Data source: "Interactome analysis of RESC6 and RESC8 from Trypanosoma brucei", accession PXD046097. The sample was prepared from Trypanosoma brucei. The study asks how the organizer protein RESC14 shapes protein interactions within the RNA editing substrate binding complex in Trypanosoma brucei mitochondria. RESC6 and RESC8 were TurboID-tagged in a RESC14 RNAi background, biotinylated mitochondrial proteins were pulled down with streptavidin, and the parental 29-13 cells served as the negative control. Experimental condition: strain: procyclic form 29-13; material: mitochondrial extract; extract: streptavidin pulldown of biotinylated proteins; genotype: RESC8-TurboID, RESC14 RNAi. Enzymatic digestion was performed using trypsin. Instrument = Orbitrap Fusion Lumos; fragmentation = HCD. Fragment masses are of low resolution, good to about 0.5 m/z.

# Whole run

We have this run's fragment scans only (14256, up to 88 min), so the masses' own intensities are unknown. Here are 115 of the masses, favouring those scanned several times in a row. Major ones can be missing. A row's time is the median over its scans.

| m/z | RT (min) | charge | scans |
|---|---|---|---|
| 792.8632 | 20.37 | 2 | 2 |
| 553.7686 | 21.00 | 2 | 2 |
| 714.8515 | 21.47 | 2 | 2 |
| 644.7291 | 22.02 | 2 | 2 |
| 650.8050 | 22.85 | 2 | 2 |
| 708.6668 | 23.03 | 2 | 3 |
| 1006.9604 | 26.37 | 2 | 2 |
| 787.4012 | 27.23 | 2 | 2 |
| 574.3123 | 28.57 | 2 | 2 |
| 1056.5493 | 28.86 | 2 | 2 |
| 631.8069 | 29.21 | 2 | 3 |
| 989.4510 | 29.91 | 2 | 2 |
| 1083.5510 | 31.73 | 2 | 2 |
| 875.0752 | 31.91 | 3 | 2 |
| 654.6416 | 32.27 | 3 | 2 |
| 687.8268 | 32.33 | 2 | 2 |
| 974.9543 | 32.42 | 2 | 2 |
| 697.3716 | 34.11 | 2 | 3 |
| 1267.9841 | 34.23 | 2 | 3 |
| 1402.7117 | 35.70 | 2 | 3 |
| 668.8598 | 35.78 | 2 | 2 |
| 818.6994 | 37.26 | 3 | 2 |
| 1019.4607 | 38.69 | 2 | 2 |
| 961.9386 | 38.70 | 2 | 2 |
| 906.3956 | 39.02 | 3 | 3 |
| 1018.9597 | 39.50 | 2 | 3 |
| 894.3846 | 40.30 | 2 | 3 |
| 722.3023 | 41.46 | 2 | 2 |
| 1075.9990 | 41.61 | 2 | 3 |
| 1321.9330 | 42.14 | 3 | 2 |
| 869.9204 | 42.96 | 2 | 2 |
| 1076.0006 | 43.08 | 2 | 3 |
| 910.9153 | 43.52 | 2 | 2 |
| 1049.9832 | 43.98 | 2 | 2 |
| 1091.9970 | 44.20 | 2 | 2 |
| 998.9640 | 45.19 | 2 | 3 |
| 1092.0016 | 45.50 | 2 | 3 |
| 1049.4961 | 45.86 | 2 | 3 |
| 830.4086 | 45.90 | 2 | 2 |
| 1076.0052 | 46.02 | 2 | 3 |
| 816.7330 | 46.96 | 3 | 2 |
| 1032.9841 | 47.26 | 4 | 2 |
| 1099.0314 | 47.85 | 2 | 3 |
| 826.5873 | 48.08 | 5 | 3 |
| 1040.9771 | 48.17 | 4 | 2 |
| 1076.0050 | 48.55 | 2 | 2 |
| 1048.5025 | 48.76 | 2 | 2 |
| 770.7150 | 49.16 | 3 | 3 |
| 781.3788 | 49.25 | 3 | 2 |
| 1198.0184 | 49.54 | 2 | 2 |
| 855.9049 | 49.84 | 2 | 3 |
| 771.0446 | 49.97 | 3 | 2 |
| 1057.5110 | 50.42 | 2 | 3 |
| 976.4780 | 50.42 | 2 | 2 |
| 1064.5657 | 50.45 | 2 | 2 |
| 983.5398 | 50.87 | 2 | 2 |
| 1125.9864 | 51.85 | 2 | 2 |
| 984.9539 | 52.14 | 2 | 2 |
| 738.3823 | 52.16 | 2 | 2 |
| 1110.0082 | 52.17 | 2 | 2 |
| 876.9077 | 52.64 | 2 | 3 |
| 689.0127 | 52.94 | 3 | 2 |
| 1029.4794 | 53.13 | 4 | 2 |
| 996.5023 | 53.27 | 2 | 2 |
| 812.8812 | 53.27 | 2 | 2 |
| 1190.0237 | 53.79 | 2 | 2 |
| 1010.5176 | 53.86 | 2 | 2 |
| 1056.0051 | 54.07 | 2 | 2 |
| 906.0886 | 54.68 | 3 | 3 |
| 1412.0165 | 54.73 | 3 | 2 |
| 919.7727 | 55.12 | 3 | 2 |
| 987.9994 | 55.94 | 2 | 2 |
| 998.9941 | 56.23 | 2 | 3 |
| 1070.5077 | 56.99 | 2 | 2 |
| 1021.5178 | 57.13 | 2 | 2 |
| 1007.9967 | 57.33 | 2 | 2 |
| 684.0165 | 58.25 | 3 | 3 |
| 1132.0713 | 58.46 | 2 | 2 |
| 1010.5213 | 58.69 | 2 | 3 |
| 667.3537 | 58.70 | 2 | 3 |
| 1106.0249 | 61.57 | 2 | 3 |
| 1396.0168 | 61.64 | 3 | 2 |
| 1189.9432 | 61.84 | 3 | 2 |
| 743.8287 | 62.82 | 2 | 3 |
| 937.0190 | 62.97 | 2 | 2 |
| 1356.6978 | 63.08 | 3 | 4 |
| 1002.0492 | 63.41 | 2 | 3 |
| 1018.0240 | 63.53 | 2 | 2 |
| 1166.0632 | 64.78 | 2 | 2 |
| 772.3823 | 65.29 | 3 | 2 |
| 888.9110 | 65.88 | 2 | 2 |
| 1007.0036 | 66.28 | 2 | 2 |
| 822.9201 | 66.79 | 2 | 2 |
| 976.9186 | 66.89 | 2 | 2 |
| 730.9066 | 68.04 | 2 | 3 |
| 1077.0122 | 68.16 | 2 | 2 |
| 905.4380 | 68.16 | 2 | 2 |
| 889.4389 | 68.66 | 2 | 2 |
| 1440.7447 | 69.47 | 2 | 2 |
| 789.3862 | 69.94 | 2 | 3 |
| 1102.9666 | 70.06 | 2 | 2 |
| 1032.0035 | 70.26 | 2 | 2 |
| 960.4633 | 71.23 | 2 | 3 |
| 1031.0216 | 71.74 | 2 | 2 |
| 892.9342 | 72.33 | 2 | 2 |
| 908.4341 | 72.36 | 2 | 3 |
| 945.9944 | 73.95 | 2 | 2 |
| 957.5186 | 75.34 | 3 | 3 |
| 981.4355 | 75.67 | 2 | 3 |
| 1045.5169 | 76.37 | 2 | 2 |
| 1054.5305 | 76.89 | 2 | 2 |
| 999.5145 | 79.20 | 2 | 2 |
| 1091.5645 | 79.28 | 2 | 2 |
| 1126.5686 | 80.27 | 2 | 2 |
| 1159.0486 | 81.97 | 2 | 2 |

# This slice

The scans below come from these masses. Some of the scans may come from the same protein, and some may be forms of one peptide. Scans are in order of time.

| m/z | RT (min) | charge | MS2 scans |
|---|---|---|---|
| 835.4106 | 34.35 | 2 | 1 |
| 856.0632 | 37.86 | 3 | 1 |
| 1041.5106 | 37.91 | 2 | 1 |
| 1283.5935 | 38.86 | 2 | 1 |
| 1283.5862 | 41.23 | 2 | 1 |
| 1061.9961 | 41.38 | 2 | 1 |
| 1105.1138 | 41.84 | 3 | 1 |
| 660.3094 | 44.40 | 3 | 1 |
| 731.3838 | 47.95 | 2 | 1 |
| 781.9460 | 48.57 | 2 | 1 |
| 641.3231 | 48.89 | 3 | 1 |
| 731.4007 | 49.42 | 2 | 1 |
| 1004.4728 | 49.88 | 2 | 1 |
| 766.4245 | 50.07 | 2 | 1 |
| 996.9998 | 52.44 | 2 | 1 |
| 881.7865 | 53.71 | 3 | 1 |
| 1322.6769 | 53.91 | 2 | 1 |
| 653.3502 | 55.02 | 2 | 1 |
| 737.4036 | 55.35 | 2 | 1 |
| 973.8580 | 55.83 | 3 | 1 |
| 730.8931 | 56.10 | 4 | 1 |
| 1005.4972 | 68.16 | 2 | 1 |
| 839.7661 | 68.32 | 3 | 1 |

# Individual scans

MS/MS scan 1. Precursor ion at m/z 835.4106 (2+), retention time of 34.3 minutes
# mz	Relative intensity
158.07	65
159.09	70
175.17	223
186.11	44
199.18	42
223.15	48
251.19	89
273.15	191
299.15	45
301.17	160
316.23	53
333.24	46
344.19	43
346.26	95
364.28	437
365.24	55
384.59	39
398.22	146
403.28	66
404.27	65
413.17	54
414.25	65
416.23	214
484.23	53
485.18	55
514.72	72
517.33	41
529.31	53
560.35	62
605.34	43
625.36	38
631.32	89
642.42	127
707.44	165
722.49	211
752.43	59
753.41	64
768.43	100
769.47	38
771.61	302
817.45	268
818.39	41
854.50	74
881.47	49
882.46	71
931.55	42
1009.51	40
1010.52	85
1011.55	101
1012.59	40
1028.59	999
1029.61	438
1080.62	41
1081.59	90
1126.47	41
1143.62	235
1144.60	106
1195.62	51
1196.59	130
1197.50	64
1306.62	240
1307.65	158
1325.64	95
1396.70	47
Labelled peaks: y(1) +R (175.17); y(3) +ND (404.27); y(4) +I (517.33); y(5) +N (631.32); y(6) +H (768.43); y(7) +Y (931.55); y(8) +P (1028.59); y(8)++ (514.72); y(9) +D (1143.62); y(10) +Y (1306.62); y(11)++ +H (722.49); b(3) +LLH (364.28); b(5) +YD (642.42); y(1)-NH3 (158.07); y(2)-NH3 (273.15); y(8)-H2O (1010.52); y(9)-NH3 (1126.47); b(3)-H2O (346.26); a(2) (199.18); y(8)-NH3 or a(8) (1011.55); b(3) isotope (365.24); y(6) isotope (769.47); y(8) isotope (1029.61); y(9) isotope (1144.60); y(10) isotope (1307.65)
Best candidate: LLHYDPYHNINDR
ID confidence: secure
Source protein: Prolyl endopeptidase-like (Tb07.26A24.30, Q57XB0)

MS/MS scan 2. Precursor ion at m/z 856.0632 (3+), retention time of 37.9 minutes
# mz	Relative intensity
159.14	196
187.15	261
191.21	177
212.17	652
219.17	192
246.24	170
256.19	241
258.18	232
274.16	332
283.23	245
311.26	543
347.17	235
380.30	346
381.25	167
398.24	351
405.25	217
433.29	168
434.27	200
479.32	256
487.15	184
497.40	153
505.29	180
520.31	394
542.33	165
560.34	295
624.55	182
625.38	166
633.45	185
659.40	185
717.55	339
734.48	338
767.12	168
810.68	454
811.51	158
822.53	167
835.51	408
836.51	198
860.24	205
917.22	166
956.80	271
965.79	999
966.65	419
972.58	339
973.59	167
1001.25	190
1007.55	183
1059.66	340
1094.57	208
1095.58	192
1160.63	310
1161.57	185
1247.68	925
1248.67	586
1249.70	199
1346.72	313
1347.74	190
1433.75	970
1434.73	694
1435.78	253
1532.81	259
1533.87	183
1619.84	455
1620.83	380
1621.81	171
Labelled peaks: y(5) (433.29); y(6) +S (520.31); y(7) +I (633.45); y(8) +T (734.48); y(9) +T (835.51); y(10) +H (972.58); y(11) +S (1059.66); y(12) +T (1160.63); y(13) +S (1247.68); y(13)++ (624.55); y(14) +V (1346.72); y(15) +S (1433.75); y(15)++ (717.55); y(16) +V (1532.81); y(16)++ (767.12); y(17) +S (1619.84); y(17)++ (810.68); y(18)++ +V (860.24); y(19)++ +N (917.22); y(20)++ +P (965.79); y(21)++ +A (1001.25); b(2) +MS (219.17); b(4) +GE (405.25); b(5)++ +C[+57.0215] (283.23); b(3)-H2O (258.18); a(2) (191.21); y(9) isotope (836.51); y(10) isotope (973.59); y(12) isotope (1161.57); y(13) isotope (1248.67); y(14) isotope (1347.74); y(15) isotope (1434.73); y(16) isotope (1533.87); y(17) isotope (1620.83)
Best candidate: MSGEC[+57.0215]APNVSVSVSTSHTTISGGGSR selected as M+1
ID confidence: uncertain
Runners-up: MSGEC[+57.0215]APN[+0.9840]VSVSVSTSHTTISGGGSR - outside chance
Source protein: Keratin, type II cytoskeletal 1 (KRT1, P04264, Homo sapiens) (or a close relative), a common contaminant

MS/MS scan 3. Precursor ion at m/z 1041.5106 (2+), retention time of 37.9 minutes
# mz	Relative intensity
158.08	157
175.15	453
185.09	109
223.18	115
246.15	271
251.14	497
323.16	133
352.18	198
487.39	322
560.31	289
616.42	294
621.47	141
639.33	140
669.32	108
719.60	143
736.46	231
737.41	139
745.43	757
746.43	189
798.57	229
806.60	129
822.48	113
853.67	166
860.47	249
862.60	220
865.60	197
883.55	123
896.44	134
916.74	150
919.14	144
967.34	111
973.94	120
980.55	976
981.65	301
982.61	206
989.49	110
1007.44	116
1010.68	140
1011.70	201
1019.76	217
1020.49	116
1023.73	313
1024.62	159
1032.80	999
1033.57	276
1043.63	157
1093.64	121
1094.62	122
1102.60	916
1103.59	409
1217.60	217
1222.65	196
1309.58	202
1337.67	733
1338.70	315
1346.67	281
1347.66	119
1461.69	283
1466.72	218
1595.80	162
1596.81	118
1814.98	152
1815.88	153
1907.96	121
Labelled peaks: y(1) +R (175.15); y(2) +A (246.15); y(4) +QL (487.39); y(5) +E (616.42); y(6) +E (745.43); y(7) +D (860.47); y(8) +E (989.49); y(9) +L (1102.60); y(10) +D (1217.60); y(11) +E (1346.67); y(12) +D (1461.69); y(15)++ +TLR (916.74); b(2) +LH (251.14); b(3) +T (352.18); b(5) +LR (621.47); b(6) +D (736.46); b(7) +E (865.60); b(8) +D (980.55); b(9) +L (1093.64); b(10) +E (1222.65); b(11) +D (1337.67); b(11)++ (669.32); b(12) +E (1466.72); b(13) +E (1595.80); b(13)++ (798.57); b(14)++ +Q (862.60); b(15)++ +L (919.14); b(16) +A (1907.96); y(1)-NH3 (158.08); y(15)-NH3 (1814.98); a(2) (223.18); parent-H2O++ (1032.80); b(6) isotope (737.41); y(6) isotope (746.43); b(8) isotope (981.65); y(9) isotope (1103.59); b(11) isotope (1338.70); y(11) isotope (1347.66); b(13) isotope (1596.81); y(15)-NH3 isotope (1815.88)
Best candidate: LHTLRDEDLEDEEQLAR
ID confidence: secure
Source protein: RanBP2-type domain-containing protein (Tb10.70.1120, Q38B22)

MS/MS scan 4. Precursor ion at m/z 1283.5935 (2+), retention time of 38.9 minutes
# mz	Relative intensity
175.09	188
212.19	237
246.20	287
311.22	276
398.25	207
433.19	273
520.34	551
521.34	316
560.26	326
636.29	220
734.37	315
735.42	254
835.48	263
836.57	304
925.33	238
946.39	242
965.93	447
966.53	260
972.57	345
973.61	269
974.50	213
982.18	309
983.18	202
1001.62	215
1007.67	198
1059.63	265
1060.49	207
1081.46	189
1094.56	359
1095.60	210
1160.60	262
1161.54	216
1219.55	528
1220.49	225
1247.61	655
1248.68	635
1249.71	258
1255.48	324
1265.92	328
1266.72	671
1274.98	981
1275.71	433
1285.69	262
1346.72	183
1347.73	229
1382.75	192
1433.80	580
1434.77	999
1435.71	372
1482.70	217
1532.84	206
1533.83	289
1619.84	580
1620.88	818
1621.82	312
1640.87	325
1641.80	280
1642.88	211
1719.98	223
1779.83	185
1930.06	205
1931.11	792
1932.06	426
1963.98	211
Labelled peaks: y(1) +R (175.09); y(5) (433.19); y(6) +S (520.34); y(8) +TI (734.37); y(9) +T (835.48); y(10) +H (972.57); y(11) +S (1059.63); y(12) +T (1160.60); y(13) +S (1247.61); y(14) +V (1346.72); y(15) +S (1433.80); y(16) +V (1532.84); y(17) +S (1619.84); y(20) +PNV (1930.06); y(20)++ (965.93); b(6) (636.29); b(9) +PNV (946.39); b(12) +SVS (1219.55); parent-NH3++ (1274.98); y(10) isotope (973.61); y(11) isotope (1060.49); y(12) isotope (1161.54); b(12) isotope (1220.49); y(13) isotope (1248.68)
Best candidate: MSGEC[+57.0215]APNVSVSVSTSHTTISGGGSR selected as M+1
ID confidence: uncertain
Runners-up: MSGEC[+57.0215]APN[+0.9840]VSVSVSTSHTTISGGGSR - outside chance
Source protein: Keratin, type II cytoskeletal 1 (KRT1, P04264, Homo sapiens) (or a close relative), a common contaminant

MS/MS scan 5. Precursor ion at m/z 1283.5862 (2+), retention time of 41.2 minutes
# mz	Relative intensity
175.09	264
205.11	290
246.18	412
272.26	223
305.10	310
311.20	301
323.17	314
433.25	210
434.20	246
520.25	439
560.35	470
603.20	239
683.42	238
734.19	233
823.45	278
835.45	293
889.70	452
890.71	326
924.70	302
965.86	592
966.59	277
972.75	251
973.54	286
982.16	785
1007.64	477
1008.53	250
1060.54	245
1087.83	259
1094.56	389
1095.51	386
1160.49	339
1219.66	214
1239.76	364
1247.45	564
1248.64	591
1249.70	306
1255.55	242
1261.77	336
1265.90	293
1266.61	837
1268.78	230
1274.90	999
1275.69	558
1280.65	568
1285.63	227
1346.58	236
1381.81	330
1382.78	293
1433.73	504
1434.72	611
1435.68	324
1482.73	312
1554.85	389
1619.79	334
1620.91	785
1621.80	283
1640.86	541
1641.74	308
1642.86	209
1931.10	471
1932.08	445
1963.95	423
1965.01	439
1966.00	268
Labelled peaks: y(1) +R (175.09); y(5) (433.25); y(6) +S (520.25); y(8) +TI (734.19); y(9) +T (835.45); y(10) +H (972.75); y(12) +TS (1160.49); y(13) +S (1247.45); y(14) +V (1346.58); y(15) +S (1433.73); y(17) +SV (1619.79); y(20) +PN[+0.9840]V (1931.10); y(20)++ (965.86); parent-H2O++ (1274.90); y(20) isotope (1932.08)
Best candidate: MSGEC[+57.0215]APN[+0.9840]VSVSVSTSHTTISGGGSR
ID confidence: outside chance
Source protein: Keratin, type II cytoskeletal 1 (KRT1, P04264, Homo sapiens) (or a close relative), a common contaminant, if the peptide is right

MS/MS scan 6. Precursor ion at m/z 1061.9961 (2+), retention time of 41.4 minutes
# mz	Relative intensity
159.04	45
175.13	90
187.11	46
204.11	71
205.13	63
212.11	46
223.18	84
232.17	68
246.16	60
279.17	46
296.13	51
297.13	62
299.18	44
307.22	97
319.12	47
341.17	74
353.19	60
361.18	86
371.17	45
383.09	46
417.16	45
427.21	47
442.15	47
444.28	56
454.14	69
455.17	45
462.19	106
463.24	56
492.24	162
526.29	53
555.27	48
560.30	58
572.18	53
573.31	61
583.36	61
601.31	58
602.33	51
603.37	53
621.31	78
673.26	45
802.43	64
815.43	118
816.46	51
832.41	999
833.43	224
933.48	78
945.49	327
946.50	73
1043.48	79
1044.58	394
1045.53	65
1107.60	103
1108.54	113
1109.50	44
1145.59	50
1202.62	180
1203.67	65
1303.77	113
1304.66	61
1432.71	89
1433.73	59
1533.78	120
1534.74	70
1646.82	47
Labelled peaks: y(2) +C[+57.0215]K (307.22); y(4) +GQ (492.24); y(5) +E (621.31); y(7) +PN (832.41); y(8) +L (945.49); y(9) +V (1044.58); y(10) +T (1145.59); y(11) +G (1202.62); y(12) +T (1303.77); y(13) +E (1432.71); y(14) +T (1533.78); y(15) +L (1646.82); b(2) +GT (159.04); y(3)-H2O (417.16); y(5)-H2O (603.37); b(3)-H2O (212.11); b(4)-H2O (299.18); b(6)-H2O (572.18); b(7)-H2O (673.26); b(8)-H2O (802.43); y(7) isotope (833.43); y(8) isotope (946.50); y(9) isotope (1045.53); y(11) isotope (1203.67); y(12) isotope (1304.66); y(13) isotope (1433.73); y(14) isotope (1534.74)
Best candidate: GTASC[+57.0215]LTETGTVLPNEGQC[+57.0215]K
ID confidence: secure
Source protein: RanBP2-type domain-containing protein (Tb10.70.1120, Q38B22)

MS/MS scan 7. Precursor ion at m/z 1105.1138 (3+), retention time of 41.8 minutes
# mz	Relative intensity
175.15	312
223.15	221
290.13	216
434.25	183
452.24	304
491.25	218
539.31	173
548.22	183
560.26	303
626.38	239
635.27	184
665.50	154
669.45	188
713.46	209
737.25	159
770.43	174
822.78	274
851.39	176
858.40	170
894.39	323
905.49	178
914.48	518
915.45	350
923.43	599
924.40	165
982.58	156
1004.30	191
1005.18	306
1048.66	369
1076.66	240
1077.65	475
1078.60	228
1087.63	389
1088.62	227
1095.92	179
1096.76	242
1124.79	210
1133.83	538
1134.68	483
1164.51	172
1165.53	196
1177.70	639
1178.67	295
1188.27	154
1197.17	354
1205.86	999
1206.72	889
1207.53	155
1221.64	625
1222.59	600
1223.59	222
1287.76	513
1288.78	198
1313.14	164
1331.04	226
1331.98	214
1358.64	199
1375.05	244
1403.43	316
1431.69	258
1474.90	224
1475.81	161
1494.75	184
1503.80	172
Labelled peaks: no ion series assigned
Best candidate: not identified

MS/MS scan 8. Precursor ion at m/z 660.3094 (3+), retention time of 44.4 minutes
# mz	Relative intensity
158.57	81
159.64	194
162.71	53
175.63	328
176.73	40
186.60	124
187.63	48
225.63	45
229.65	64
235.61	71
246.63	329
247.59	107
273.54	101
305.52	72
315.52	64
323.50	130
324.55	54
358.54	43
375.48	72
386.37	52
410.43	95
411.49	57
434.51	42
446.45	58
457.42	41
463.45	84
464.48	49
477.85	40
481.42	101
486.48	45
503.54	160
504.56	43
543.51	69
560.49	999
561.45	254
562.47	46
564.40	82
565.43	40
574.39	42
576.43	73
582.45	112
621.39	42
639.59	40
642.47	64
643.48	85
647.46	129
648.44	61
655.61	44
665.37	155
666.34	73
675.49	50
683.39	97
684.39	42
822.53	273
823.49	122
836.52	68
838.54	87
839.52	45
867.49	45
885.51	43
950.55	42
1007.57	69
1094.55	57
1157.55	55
Labelled peaks: no ion series assigned
Best candidate: unknown

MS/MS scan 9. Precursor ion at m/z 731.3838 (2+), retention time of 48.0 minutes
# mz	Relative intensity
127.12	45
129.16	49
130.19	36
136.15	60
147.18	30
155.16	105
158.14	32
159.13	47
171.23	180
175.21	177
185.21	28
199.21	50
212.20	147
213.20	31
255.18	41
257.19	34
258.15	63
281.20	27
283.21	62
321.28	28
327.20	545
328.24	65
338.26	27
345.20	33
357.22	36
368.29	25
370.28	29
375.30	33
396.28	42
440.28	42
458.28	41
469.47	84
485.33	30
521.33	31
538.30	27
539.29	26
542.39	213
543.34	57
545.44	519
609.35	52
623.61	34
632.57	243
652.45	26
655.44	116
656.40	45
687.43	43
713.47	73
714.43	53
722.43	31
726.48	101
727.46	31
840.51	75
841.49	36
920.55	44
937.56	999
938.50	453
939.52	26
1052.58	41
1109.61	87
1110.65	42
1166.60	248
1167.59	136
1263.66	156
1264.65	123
Labelled peaks: y(1) +R (175.21); y(2) +Y (338.26); y(3) +F (485.33); y(4) +G (542.39); y(5) +I (655.44); y(6) +A (726.48); y(7) +N (840.51); y(8) +P (937.56); y(8)++ (469.47); y(9) +D (1052.58); y(10) +G (1109.61); y(11) +G (1166.60); y(12) +P (1263.66); y(12)++ (632.57); b(2) +VV (199.21); y(1)-NH3 (158.14); y(2)-NH3 (321.28); a(2) (171.23); parent-H2O++ (722.43); imm. Y (136.15); y(4) isotope (543.34); y(5) isotope (656.40); y(6) isotope (727.46); y(7) isotope (841.49); y(8) isotope (938.50); y(10) isotope (1110.65); y(11) isotope (1167.59); y(12) isotope (1264.65)
Best candidate: VVPGGDPNAIGFYR
ID confidence: secure
Source protein: Prolyl endopeptidase-like (Tb07.26A24.30, Q57XB0)

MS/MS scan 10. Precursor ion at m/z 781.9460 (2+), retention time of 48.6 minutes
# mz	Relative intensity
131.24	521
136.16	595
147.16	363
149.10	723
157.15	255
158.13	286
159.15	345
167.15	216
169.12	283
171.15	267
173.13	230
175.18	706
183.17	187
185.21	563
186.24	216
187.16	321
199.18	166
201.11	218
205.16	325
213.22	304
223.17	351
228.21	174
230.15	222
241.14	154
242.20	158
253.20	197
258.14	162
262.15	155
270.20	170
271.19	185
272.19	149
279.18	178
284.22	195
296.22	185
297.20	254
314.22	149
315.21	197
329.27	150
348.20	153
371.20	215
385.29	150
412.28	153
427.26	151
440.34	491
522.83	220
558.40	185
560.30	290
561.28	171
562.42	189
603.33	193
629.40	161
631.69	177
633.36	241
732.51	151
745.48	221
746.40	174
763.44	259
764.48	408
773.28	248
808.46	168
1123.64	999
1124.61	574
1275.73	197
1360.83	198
Labelled peaks: y(1) +R (175.18); y(8) (808.46); y(11) +PAF (1123.64); y(11)++ (562.42); y(14)++ +ALR (732.51); b(2) +VA (171.15); b(3) +L (284.22); b(4) +R (440.34); b(13) (1275.73); y(1)-H2O (157.15); y(1)-NH3 (158.13); y(2)-H2O (270.20); y(2)-NH3 (271.19); y(4)-H2O or a(4) (412.28); parent-H2O++ (773.28); imm. Y (136.16); y(11) isotope (1124.61)
Best candidate: VALRPAFGYSAAALR
ID confidence: secure
Source protein: Uncharacterized protein (Tb11.47.0020, Q387C3)

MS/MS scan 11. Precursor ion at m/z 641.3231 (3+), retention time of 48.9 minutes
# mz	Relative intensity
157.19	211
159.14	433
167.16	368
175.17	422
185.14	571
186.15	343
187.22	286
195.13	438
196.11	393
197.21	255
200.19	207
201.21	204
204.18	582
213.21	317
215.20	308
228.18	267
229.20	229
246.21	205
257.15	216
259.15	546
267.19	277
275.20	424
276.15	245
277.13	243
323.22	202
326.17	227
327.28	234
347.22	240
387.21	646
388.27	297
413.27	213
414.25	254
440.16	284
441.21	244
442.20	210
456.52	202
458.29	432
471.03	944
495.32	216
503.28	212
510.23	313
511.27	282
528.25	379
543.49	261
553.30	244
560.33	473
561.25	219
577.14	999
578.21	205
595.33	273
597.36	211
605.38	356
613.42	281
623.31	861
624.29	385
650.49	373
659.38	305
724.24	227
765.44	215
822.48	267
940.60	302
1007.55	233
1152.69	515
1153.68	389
Labelled peaks: y(2) +GK (204.18); y(3) +A (275.20); y(9) (940.60); y(9)++ (471.03); y(10)++ +D (528.25); y(11) +P (1152.69); y(11)++ (577.14); y(12)++ +F (650.49); y(13)++ +F (724.24); b(5) (623.31); b(10)++ (605.38); y(3)-H2O (257.15); b(3)-H2O (387.21); a(5) (595.33); b(2)-H2O or y(5)++ (259.15); b(5) isotope (624.29); y(11) isotope (1153.68)
Best candidate: EM[+15.9949]QAFFPDARPVEIAGK
ID confidence: secure
Source protein: Prolyl endopeptidase-like (Tb07.26A24.30, Q57XB0)

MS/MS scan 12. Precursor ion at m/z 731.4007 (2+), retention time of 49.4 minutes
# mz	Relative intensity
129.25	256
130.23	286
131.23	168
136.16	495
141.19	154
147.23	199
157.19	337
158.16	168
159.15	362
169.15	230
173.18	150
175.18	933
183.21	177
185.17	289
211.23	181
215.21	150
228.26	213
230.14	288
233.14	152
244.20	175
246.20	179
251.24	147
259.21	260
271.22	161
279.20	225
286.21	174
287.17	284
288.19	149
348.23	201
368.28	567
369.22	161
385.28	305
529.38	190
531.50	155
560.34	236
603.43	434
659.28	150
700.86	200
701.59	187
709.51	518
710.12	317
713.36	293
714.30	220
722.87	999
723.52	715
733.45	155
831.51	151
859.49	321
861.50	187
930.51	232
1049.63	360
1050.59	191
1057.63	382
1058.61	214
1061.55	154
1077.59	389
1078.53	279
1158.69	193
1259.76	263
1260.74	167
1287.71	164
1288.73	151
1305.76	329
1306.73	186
Labelled peaks: y(1) +R (175.18); y(3) +PL (385.28); y(5) +AF (603.43); y(7) +EE (861.50); y(9) +PV (1057.63); y(9)++ (529.38); y(10) +T (1158.69); y(11) +F (1305.76); b(7) (859.49); b(8) +A (930.51); b(9) +F (1077.59); b(11) +PL (1287.71); y(1)-H2O (157.19); y(2)-NH3 (271.22); y(3)-NH3 (368.28); b(2)-H2O (286.21); b(2)-NH3 (287.17); b(6)-NH3 (713.36); a(1) (129.25); a(7) (831.51); a(11) (1259.76); parent-H2O++ (722.87); y(3)-NH3 isotope (369.22); y(9) isotope (1058.61); b(9) isotope (1078.53); y(11) isotope (1306.73)
Best candidate: RFTPVEEAFPLR
ID confidence: secure
Source protein: G domain-containing protein (Tb11.03.0660, Q387K3)

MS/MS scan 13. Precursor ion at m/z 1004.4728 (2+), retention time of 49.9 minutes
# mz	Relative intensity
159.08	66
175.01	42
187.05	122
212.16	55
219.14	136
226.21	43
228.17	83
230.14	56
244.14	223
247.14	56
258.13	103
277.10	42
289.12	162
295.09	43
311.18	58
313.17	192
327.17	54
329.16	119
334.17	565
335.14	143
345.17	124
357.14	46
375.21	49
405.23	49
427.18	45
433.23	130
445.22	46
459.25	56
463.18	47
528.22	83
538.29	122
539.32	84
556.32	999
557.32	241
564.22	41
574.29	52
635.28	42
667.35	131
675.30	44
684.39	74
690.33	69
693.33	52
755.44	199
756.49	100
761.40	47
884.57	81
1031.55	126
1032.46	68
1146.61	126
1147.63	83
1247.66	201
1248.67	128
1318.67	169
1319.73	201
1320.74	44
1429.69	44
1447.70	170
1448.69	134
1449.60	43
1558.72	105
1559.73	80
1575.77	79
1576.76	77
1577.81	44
Labelled peaks: y(2) +PK (244.14); y(3) +T (345.17); y(4) +N (459.25); y(5) +P (556.32); y(6) +Q (684.39); y(7) +A (755.44); y(8) +E (884.57); y(9) +F (1031.55); y(10) +D (1146.61); y(11) +T (1247.66); y(12) +A (1318.67); y(13) +E (1447.70); y(14) +Q (1575.77); b(2) +DA (187.05); b(3) +F (334.17); b(4) +V (433.23); b(6) +QE (690.33); b(7) +A (761.40); y(2)-H2O (226.21); y(3)-H2O (327.17); y(5)-H2O (538.29); y(6)-NH3 (667.35); y(13)-H2O (1429.69); y(14)-NH3 (1558.72); a(2) (159.08); a(4) (405.23); y(5) isotope (557.32); y(7) isotope (756.49); y(9) isotope (1032.46); y(10) isotope (1147.63); y(11) isotope (1248.67); y(13) isotope (1448.69); y(14)-NH3 isotope (1559.73); y(14) isotope (1576.76)
Best candidate: DAFVQEATDFEAQPNTPK
ID confidence: secure
Source protein: Prolyl endopeptidase-like (Tb07.26A24.30, Q57XB0)

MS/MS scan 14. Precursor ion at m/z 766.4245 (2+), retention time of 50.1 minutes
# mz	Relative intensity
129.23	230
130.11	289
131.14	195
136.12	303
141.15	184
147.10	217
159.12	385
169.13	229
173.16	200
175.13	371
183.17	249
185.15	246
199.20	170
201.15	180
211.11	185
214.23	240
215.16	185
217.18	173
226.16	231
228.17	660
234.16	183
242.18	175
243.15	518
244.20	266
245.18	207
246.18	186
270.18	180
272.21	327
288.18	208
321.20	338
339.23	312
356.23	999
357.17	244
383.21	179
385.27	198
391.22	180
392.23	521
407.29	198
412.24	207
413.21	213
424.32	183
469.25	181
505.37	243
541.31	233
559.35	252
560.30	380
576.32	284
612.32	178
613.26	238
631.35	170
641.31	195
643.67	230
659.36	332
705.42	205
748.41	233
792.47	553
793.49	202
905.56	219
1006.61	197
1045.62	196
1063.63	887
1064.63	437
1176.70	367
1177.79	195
Labelled peaks: y(1) +K (147.10); y(2) +S (234.16); y(3) +S (321.20); y(4) +A (392.23); y(5) +I (505.37); y(6) +A (576.32); y(7) +E (705.42); y(8) +S (792.47); y(9) +I (905.56); y(10) +T (1006.61); y(11) +G (1063.63); y(12) +I (1176.70); b(2) +IN (228.17); b(3) +Q (356.23); b(4) +I (469.25); y(1)-H2O (129.23); y(1)-NH3 (130.11); y(2)-NH3 (217.18); y(6)-NH3 (559.35); y(11)-H2O (1045.62); b(2)-NH3 (211.11); b(3)-NH3 (339.23); b(3) isotope (357.17); y(8) isotope (793.49); y(11) isotope (1064.63); y(12) isotope (1177.79)
Best candidate: INQIGTISEAIASSK
ID confidence: secure
Source protein: phosphopyruvate hydratase (Tb10.70.4740, Q38BV6)

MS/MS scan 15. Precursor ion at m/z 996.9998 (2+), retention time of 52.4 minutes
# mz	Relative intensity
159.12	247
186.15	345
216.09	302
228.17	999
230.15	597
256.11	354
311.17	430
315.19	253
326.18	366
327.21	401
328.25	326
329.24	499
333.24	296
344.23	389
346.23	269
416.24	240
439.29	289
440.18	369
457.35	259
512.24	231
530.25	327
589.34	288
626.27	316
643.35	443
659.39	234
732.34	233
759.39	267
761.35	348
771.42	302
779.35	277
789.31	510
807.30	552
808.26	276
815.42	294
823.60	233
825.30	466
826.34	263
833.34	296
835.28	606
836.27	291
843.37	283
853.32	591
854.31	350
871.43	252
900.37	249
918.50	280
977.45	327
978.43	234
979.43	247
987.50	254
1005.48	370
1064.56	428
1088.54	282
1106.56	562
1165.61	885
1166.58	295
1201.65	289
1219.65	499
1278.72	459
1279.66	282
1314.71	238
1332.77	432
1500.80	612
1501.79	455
Labelled peaks: no ion series assigned
Best candidate: no peptide assigned

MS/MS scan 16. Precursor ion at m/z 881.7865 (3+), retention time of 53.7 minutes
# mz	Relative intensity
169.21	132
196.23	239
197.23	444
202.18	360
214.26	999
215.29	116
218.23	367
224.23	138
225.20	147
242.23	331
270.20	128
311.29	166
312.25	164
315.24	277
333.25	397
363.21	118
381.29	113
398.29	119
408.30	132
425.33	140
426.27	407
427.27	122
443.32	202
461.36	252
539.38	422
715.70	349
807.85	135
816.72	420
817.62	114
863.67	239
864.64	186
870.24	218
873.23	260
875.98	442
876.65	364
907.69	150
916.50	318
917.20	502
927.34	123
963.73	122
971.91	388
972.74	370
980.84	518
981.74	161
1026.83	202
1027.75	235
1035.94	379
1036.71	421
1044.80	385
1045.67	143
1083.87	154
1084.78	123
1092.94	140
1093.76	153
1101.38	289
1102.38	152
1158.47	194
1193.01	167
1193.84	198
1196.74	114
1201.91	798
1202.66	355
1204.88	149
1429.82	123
Labelled peaks: y(2) +AK (218.23); y(3) +D (333.25); y(4) +K (461.36); y(13) (1429.82); y(13)++ (715.70); y(15)++ +SD (816.72); y(16)++ +I (873.23); y(17)++ +S (916.50); y(18)++ +Q (980.84); y(19)++ +Q (1044.80); y(20)++ +L (1101.38); y(21)++ +N (1158.47); y(22)++ +S (1201.91); b(2) +QI (242.23); b(4) +SN (443.32); b(19)++ (1035.94); y(3)-H2O (315.24); y(17)-H2O++ (907.69); b(2)-H2O (224.23); b(2)-NH3 (225.20); b(3)-H2O (311.29); b(4)-H2O (425.33); b(4)-NH3 (426.27); b(11)-H2O (1196.74); b(19)-H2O++ (1026.83); b(22)-H2O++ (1204.88); a(2) (214.26); parent-H2O+++ (875.98); b(4)-NH3 isotope (427.27)
Best candidate: QISNLQQSISDAEQRGENALKDAK
ID confidence: secure
Source protein: Keratin, type II cytoskeletal 1 (KRT1, P04264, Homo sapiens) (or a close relative), a common contaminant

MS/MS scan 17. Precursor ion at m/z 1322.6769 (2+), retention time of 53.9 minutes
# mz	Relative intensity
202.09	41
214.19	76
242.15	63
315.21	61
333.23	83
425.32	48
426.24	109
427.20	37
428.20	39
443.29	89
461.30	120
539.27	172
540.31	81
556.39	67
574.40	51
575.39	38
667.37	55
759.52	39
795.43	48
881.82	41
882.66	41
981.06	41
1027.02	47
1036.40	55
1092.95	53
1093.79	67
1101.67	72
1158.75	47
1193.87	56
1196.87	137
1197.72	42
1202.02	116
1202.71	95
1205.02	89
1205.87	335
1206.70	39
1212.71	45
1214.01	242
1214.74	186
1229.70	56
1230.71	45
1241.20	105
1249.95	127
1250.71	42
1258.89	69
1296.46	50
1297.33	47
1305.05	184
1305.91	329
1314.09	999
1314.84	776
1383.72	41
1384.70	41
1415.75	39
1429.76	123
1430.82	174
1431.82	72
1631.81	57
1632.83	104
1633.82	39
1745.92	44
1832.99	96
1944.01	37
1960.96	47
Against scan 16, this peptide measures about 1.00 Da heavier. Shared peaks include that scan's b(2), b(4), y(3), y(4), y(18)++, y(21)++ and y(22)++.
Labelled peaks: y(3) +DAK (333.23); y(4) +K (461.30); y(5) +L (574.40); y(7) +NA (759.52); y(10) +RGE (1101.67); y(11) +Q[+0.9840] (1230.71); y(13) +AE (1430.82); y(15) +SD (1632.83); y(16) +I (1745.92); y(17) +S (1832.99); y(18) +Q (1960.96); y(18)++ (981.06); y(21)++ +NLQ (1158.75); y(22)++ +S (1202.02); y(23)++ +I (1258.89); b(2) +QI (242.15); b(4) +SN (443.29); b(11) (1214.74); b(22)++ (1214.01); y(3)-H2O (315.21); y(11)-H2O (1212.71); y(18)-NH3 (1944.01); b(4)-H2O (425.32); b(4)-NH3 (426.24); b(5)-NH3 (539.27); b(6)-NH3 (667.37); b(7)-NH3 (795.43); a(2) (214.19); b(23)++ or y(23)-H2O++ (1249.95); parent-H2O++ (1314.09); b(4)-NH3 isotope (427.20); b(5)-NH3 isotope (540.31); y(13) isotope (1431.82); y(15) isotope (1633.82)
Best candidate: QISNLQQSISDAEQ[+0.9840]RGENALKDAK
ID confidence: favoured
Runners-up: QISNLQQSISDAEQR[+0.9840]GENALKDAK - outside chance; QISNLQQSISDAEQRGEN[+0.9840]ALKDAK - outside chance
Source protein: Keratin, type II cytoskeletal 1 (KRT1, P04264, Homo sapiens) (or a close relative), a common contaminant, if the peptide is right

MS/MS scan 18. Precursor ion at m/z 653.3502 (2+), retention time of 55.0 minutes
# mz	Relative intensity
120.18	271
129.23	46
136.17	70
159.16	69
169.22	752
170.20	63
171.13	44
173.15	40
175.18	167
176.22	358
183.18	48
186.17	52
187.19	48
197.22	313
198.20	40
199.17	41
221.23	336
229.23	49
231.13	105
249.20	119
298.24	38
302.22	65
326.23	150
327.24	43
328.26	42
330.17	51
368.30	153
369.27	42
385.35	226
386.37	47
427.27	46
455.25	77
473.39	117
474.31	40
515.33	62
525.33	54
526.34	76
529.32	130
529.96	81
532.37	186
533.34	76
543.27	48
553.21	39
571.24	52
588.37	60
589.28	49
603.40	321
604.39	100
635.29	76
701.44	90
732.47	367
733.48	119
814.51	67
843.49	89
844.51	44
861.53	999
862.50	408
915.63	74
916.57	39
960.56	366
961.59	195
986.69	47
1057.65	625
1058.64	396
Relative to scan 12, the neutral mass is about 156.10 Da lighter. Shared peaks include scan 12's y(1), y(3), y(5), y(7), y(9) and y(9)++.
Labelled peaks: y(1) +R (175.18); y(3) +PL (385.35); y(4) +F (532.37); y(5) +A (603.40); y(5)++ (302.22); y(6) +E (732.47); y(7) +E (861.53); y(8) +V (960.56); y(9) +P (1057.65); y(9)++ (529.32); b(2) +FT (249.20); y(3)-NH3 (368.30); y(4)-NH3 (515.33); y(7)-H2O (843.49); b(2)-H2O (231.13); b(4)-H2O (427.27); a(2) (221.23); y(3)-NH3 isotope (369.27); y(3) isotope (386.37); y(4) isotope (533.34); y(5) isotope (604.39); y(6) isotope (733.48); y(7) isotope (862.50); y(8) isotope (961.59); y(9) isotope (1058.64)
Best candidate: FTPVEEAFPLR
ID confidence: secure
Source protein: G domain-containing protein (Tb11.03.0660, Q387K3)

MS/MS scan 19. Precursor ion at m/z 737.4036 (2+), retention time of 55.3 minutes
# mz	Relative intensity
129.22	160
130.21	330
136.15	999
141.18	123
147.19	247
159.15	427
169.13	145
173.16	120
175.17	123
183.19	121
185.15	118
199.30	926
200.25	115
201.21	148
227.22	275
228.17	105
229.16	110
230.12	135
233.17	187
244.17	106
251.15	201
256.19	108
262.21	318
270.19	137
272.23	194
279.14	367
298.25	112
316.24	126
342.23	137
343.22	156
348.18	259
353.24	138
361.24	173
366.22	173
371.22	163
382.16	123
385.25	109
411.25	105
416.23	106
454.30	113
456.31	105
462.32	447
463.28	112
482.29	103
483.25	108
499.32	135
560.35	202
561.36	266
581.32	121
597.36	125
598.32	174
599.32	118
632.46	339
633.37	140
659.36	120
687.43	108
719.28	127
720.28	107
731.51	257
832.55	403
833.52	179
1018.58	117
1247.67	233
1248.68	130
Labelled peaks: y(1) +K (147.19); y(2) +D (262.21); y(3) +V (361.24); y(4) +T (462.32); y(5) +V (561.36); y(6) +A (632.46); y(7) +V (731.51); y(8) +T (832.55); y(9) +W (1018.58); y(11) +DN (1247.67); b(2) +LI (227.22); b(3) +D (342.23); b(4) +N (456.31); y(1)-H2O (129.22); y(2)-H2O (244.17); y(3)-H2O (343.22); a(2) (199.30); imm. W (159.15); y(4) isotope (463.28); y(6) isotope (633.37); y(8) isotope (833.52); y(11) isotope (1248.68)
Best candidate: LIDNWTVAVTVDK
ID confidence: secure
Source protein: Voltage-dependent anion-selective channel (25N14.5, Q586M2)

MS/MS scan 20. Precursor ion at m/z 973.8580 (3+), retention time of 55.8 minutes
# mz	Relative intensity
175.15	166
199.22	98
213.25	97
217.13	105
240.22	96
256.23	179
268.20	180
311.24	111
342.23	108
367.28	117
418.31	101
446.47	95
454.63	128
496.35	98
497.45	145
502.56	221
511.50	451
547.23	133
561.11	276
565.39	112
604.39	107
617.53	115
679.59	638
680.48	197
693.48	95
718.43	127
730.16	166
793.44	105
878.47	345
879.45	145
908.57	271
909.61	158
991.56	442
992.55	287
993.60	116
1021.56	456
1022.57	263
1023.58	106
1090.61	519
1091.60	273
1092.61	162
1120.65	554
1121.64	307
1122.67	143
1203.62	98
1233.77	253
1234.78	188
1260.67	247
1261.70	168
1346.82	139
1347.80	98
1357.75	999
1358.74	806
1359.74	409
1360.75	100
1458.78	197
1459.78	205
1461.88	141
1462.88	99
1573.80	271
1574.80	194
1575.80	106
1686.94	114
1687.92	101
Labelled peaks: y(1) +R (175.15); y(3) +KD (418.31); y(5) +GE (604.39); y(6) +N (718.43); y(7) +C[+57.0215] (878.47); y(8) +I (991.56); y(8)++ (496.35); y(9) +V (1090.61); y(10) +I (1203.62); y(11) +G (1260.67); y(12) +P (1357.75); y(13) +T (1458.78); y(13)++ (730.16); y(14) +D (1573.80); y(15) +L (1686.94); b(6) (565.39); b(9) +NTQ (908.57); b(10) +L (1021.56); b(10)++ (511.50); b(11) +V (1120.65); b(11)++ (561.11); b(12) +L (1233.77); b(12)++ (617.53); b(14) +LD (1461.88); b(4)-H2O (311.24); y(12)++ or b(7) (679.59); b(13) or y(24)++ (1346.82); y(7) isotope (879.45); b(9) isotope (909.61); y(8) isotope (992.55); b(10) isotope (1022.57); y(9) isotope (1091.60); b(11) isotope (1121.64); b(12) isotope (1234.78); y(11) isotope (1261.70); y(12) isotope (1358.74); y(13) isotope (1459.78); b(14) isotope (1462.88); y(14) isotope (1574.80); y(15) isotope (1687.92)
Best candidate: GVATVHNTQLVLLDTPGIVIC[+57.0215]NGEKDR
ID confidence: secure
Source protein: G domain-containing protein (Tb11.03.0660, Q387K3)

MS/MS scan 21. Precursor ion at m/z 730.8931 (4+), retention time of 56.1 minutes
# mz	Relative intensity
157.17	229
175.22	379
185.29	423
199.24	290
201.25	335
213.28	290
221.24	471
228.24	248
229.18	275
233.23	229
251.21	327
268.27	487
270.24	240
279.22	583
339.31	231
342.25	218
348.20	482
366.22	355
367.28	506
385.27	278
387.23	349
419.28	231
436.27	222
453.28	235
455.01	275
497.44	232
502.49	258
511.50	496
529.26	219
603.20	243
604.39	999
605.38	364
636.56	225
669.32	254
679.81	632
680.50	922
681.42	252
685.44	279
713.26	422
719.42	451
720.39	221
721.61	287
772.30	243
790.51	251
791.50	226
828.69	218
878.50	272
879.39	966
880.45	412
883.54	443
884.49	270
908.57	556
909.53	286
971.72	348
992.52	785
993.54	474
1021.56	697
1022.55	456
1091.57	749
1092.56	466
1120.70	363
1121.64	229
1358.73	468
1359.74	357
Against scan 20, the neutral mass is about 0.99 Da heavier. Shared peaks include that scan's b(9), b(10)++, b(11), y(1) and y(5).
Labelled peaks: y(1) +R (175.22); y(5) (604.39); y(6) +N[+0.9840] (719.42); y(7) +C[+57.0215] (879.39); y(8) +I (992.52); y(9) +V (1091.57); y(12) +PGI (1358.73); b(2) +GV (157.17); b(3) +A (228.24); b(9) (908.57); b(9)++ (455.01); b(10)++ +L (511.50); b(11) +V (1120.70); y(4)-H2O (529.26); y(13)-H2O++ (721.61); b(10) or b(20)++ (1021.56); y(5) isotope (605.38); y(6) isotope (720.39); y(7) isotope (880.45); b(9) isotope (909.53); y(8) isotope (993.54); y(9) isotope (1092.56); y(12) isotope (1359.74)
Best candidate: GVATVHNTQLVLLDTPGIVIC[+57.0215]N[+0.9840]GEKDR
ID confidence: uncertain
Source protein: G domain-containing protein (Tb11.03.0660, Q387K3), if the peptide is right

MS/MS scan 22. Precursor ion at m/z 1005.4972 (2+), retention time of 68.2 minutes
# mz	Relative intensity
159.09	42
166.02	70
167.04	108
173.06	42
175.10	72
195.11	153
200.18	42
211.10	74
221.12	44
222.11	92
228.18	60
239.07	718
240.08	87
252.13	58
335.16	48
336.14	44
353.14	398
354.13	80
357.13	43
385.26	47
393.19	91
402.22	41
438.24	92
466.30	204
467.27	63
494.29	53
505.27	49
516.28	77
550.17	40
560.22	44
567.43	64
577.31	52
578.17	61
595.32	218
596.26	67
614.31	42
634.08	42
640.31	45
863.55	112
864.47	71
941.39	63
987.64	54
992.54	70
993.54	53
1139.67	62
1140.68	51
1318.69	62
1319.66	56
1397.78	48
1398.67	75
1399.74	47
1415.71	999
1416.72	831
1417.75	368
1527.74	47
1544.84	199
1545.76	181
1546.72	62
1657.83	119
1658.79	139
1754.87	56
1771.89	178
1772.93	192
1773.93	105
Labelled peaks: y(1) +R (175.10); y(3) +NL (402.22); y(4) +N (516.28); y(7) +SFI (863.55); y(8) +E (992.54); y(9) +F (1139.67); y(11) +P[+15.9949]Y (1415.71); y(12) +E (1544.84); y(13) +L (1657.83); y(14) +N (1771.89); b(2) +TH (239.07); b(3) +N (353.14); b(4) +L (466.30); b(5) +E (595.32); y(3)-NH3 (385.26); y(11)-H2O (1397.78); y(11)-NH3 (1398.67); y(12)-NH3 (1527.74); y(14)-NH3 (1754.87); b(2)-H2O (221.12); b(2)-NH3 (222.11); b(3)-H2O (335.16); b(5)-H2O (577.31); b(5)-NH3 (578.17); a(2) (211.10); a(4) (438.24); a(5) (567.43); b(3) isotope (354.13); b(4) isotope (467.27); b(5) isotope (596.26); y(7) isotope (864.47); y(8) isotope (993.54); y(9) isotope (1140.68); y(11)-NH3 isotope (1399.74); y(11) isotope (1416.72); y(12) isotope (1545.76); y(13) isotope (1658.79); y(14) isotope (1772.93)
Best candidate: THNLEP[+15.9949]YFESFINNLR
ID confidence: favoured
Source protein: Keratin, type II cytoskeletal 1 (KRT1, P04264, Homo sapiens) (or a close relative), a common contaminant, if the peptide is right

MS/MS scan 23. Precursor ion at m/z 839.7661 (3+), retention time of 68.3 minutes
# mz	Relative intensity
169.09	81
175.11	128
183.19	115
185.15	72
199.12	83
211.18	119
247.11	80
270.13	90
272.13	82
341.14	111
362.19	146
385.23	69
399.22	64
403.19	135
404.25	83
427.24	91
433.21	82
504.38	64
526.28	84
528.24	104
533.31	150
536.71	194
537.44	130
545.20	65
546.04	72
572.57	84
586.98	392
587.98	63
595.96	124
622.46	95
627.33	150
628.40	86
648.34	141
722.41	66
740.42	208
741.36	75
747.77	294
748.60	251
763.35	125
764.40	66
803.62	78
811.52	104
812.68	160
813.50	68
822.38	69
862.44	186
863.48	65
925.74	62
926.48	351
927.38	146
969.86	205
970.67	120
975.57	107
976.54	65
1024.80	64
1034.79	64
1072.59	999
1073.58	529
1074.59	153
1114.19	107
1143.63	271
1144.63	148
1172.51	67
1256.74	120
Labelled peaks: y(1) +R (175.11); y(3) +KT (404.25); y(4) +E (533.31); y(5) +D (648.34); y(6) +D (763.35); y(7) +V (862.44); y(8) +L (975.57); y(9) +P (1072.59); y(10) +A (1143.63); y(10)++ (572.57); y(11) +L (1256.74); b(2) +TP (199.12); b(3) +A (270.13); b(4) +E (399.22); b(5) +E (528.24); b(6) +V (627.33); b(7) +I (740.42); b(8) +A (811.52); b(9) +D (926.48); b(11)++ +YT (595.96); b(7)-H2O (722.41); b(11)-H2O++ (586.98); b(12)-H2O++ (622.46); b(7) isotope (741.36); y(6) isotope (764.40); y(7) isotope (863.48); b(9) isotope (927.38); y(8) isotope (976.54); y(9) isotope (1073.58); y(10) isotope (1144.63)
Best candidate: TPAEEVIADYTALAPLVDDEKTR
ID confidence: secure
Source protein: Uncharacterized protein (Tb06.4M18.330, Q584U8)

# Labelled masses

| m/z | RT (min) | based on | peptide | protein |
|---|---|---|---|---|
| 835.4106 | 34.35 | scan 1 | LLHYDPYHNINDR | Tb07.26A24.30 |
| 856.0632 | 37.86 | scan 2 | MSGEC[+57.0215]APNVSVSVSTSHTTISGGGSR selected as M+1 (modification uncertain) | KRT1 of Homo sapiens (or a close relative), a contaminant |
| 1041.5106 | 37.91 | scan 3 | LHTLRDEDLEDEEQLAR | RanBP2-type domain-containing protein (Q38B22) |
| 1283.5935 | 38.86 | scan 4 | MSGEC[+57.0215]APNVSVSVSTSHTTISGGGSR selected as M+1 (modification uncertain) | KRT1 of Homo sapiens (or a close relative), a contaminant |
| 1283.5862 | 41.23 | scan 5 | MSGEC[+57.0215]APN[+0.9840]VSVSVSTSHTTISGGGSR (only a guess) | KRT1 of Homo sapiens (or a close relative), a contaminant, if the peptide is right |
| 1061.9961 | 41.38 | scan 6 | GTASC[+57.0215]LTETGTVLPNEGQC[+57.0215]K | RanBP2-type domain-containing protein (Q38B22) |
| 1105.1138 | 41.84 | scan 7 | unknown | - |
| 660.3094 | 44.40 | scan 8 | unknown | - |
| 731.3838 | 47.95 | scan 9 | VVPGGDPNAIGFYR | Tb07.26A24.30 |
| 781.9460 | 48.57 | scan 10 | VALRPAFGYSAAALR | Uncharacterized protein (Q387C3) |
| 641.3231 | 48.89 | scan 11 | EM[+15.9949]QAFFPDARPVEIAGK | Tb07.26A24.30 |
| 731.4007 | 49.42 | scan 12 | RFTPVEEAFPLR | G domain-containing protein (Q387K3) |
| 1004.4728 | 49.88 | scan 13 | DAFVQEATDFEAQPNTPK | Tb07.26A24.30 |
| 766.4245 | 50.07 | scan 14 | INQIGTISEAIASSK | phosphopyruvate hydratase (Q38BV6) |
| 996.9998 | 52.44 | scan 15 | unknown | - |
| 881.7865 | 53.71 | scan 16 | QISNLQQSISDAEQRGENALKDAK | KRT1 of Homo sapiens (or a close relative), a contaminant |
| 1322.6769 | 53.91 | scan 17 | QISNLQQSISDAEQ[+0.9840]RGENALKDAK (uncertain) | KRT1 of Homo sapiens (or a close relative), a contaminant, if the peptide is right |
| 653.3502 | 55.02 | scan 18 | FTPVEEAFPLR | G domain-containing protein (Q387K3) |
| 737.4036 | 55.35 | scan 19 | LIDNWTVAVTVDK | 25N14.5 |
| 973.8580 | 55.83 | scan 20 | GVATVHNTQLVLLDTPGIVIC[+57.0215]NGEKDR | G domain-containing protein (Q387K3) |
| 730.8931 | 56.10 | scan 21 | GVATVHNTQLVLLDTPGIVIC[+57.0215]N[+0.9840]GEKDR (uncertain) | G domain-containing protein (Q387K3), if the peptide is right |
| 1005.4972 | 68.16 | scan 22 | THNLEP[+15.9949]YFESFINNLR (uncertain) | KRT1 of Homo sapiens (or a close relative), a contaminant, if the peptide is right |
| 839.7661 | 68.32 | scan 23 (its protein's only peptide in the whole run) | TPAEEVIADYTALAPLVDDEKTR | Tb06.4M18.330 (rests on one peptide) |

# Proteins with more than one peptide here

- Scans 1, 9, 11 and 13: 4 peptides of Prolyl endopeptidase-like (Tb07.26A24.30, Q57XB0). These scans cover residues 133-146, 308-324, 525-542 and 691-703 of its 904 residues.
- Scans 2, 4 and 16: 2 peptides of Keratin, type II cytoskeletal 1 (KRT1, P04264, Homo sapiens), a common contaminant. These scans cover residues 418-441 and 493-518 of its 644 residues. Scans 5, 17 and 22 may belong here too.
- Scans 3 and 6: 2 peptides of RanBP2-type domain-containing protein (Tb10.70.1120, Q38B22). These scans cover residues 27-43 and 481-500 of its 1003 residues.
- Scans 12, 18 and 20: 3 peptides of G domain-containing protein (Tb11.03.0660, Q387K3). These scans cover residues 49-60 and 133-159 of its 382 residues. Scan 21 may belong here too.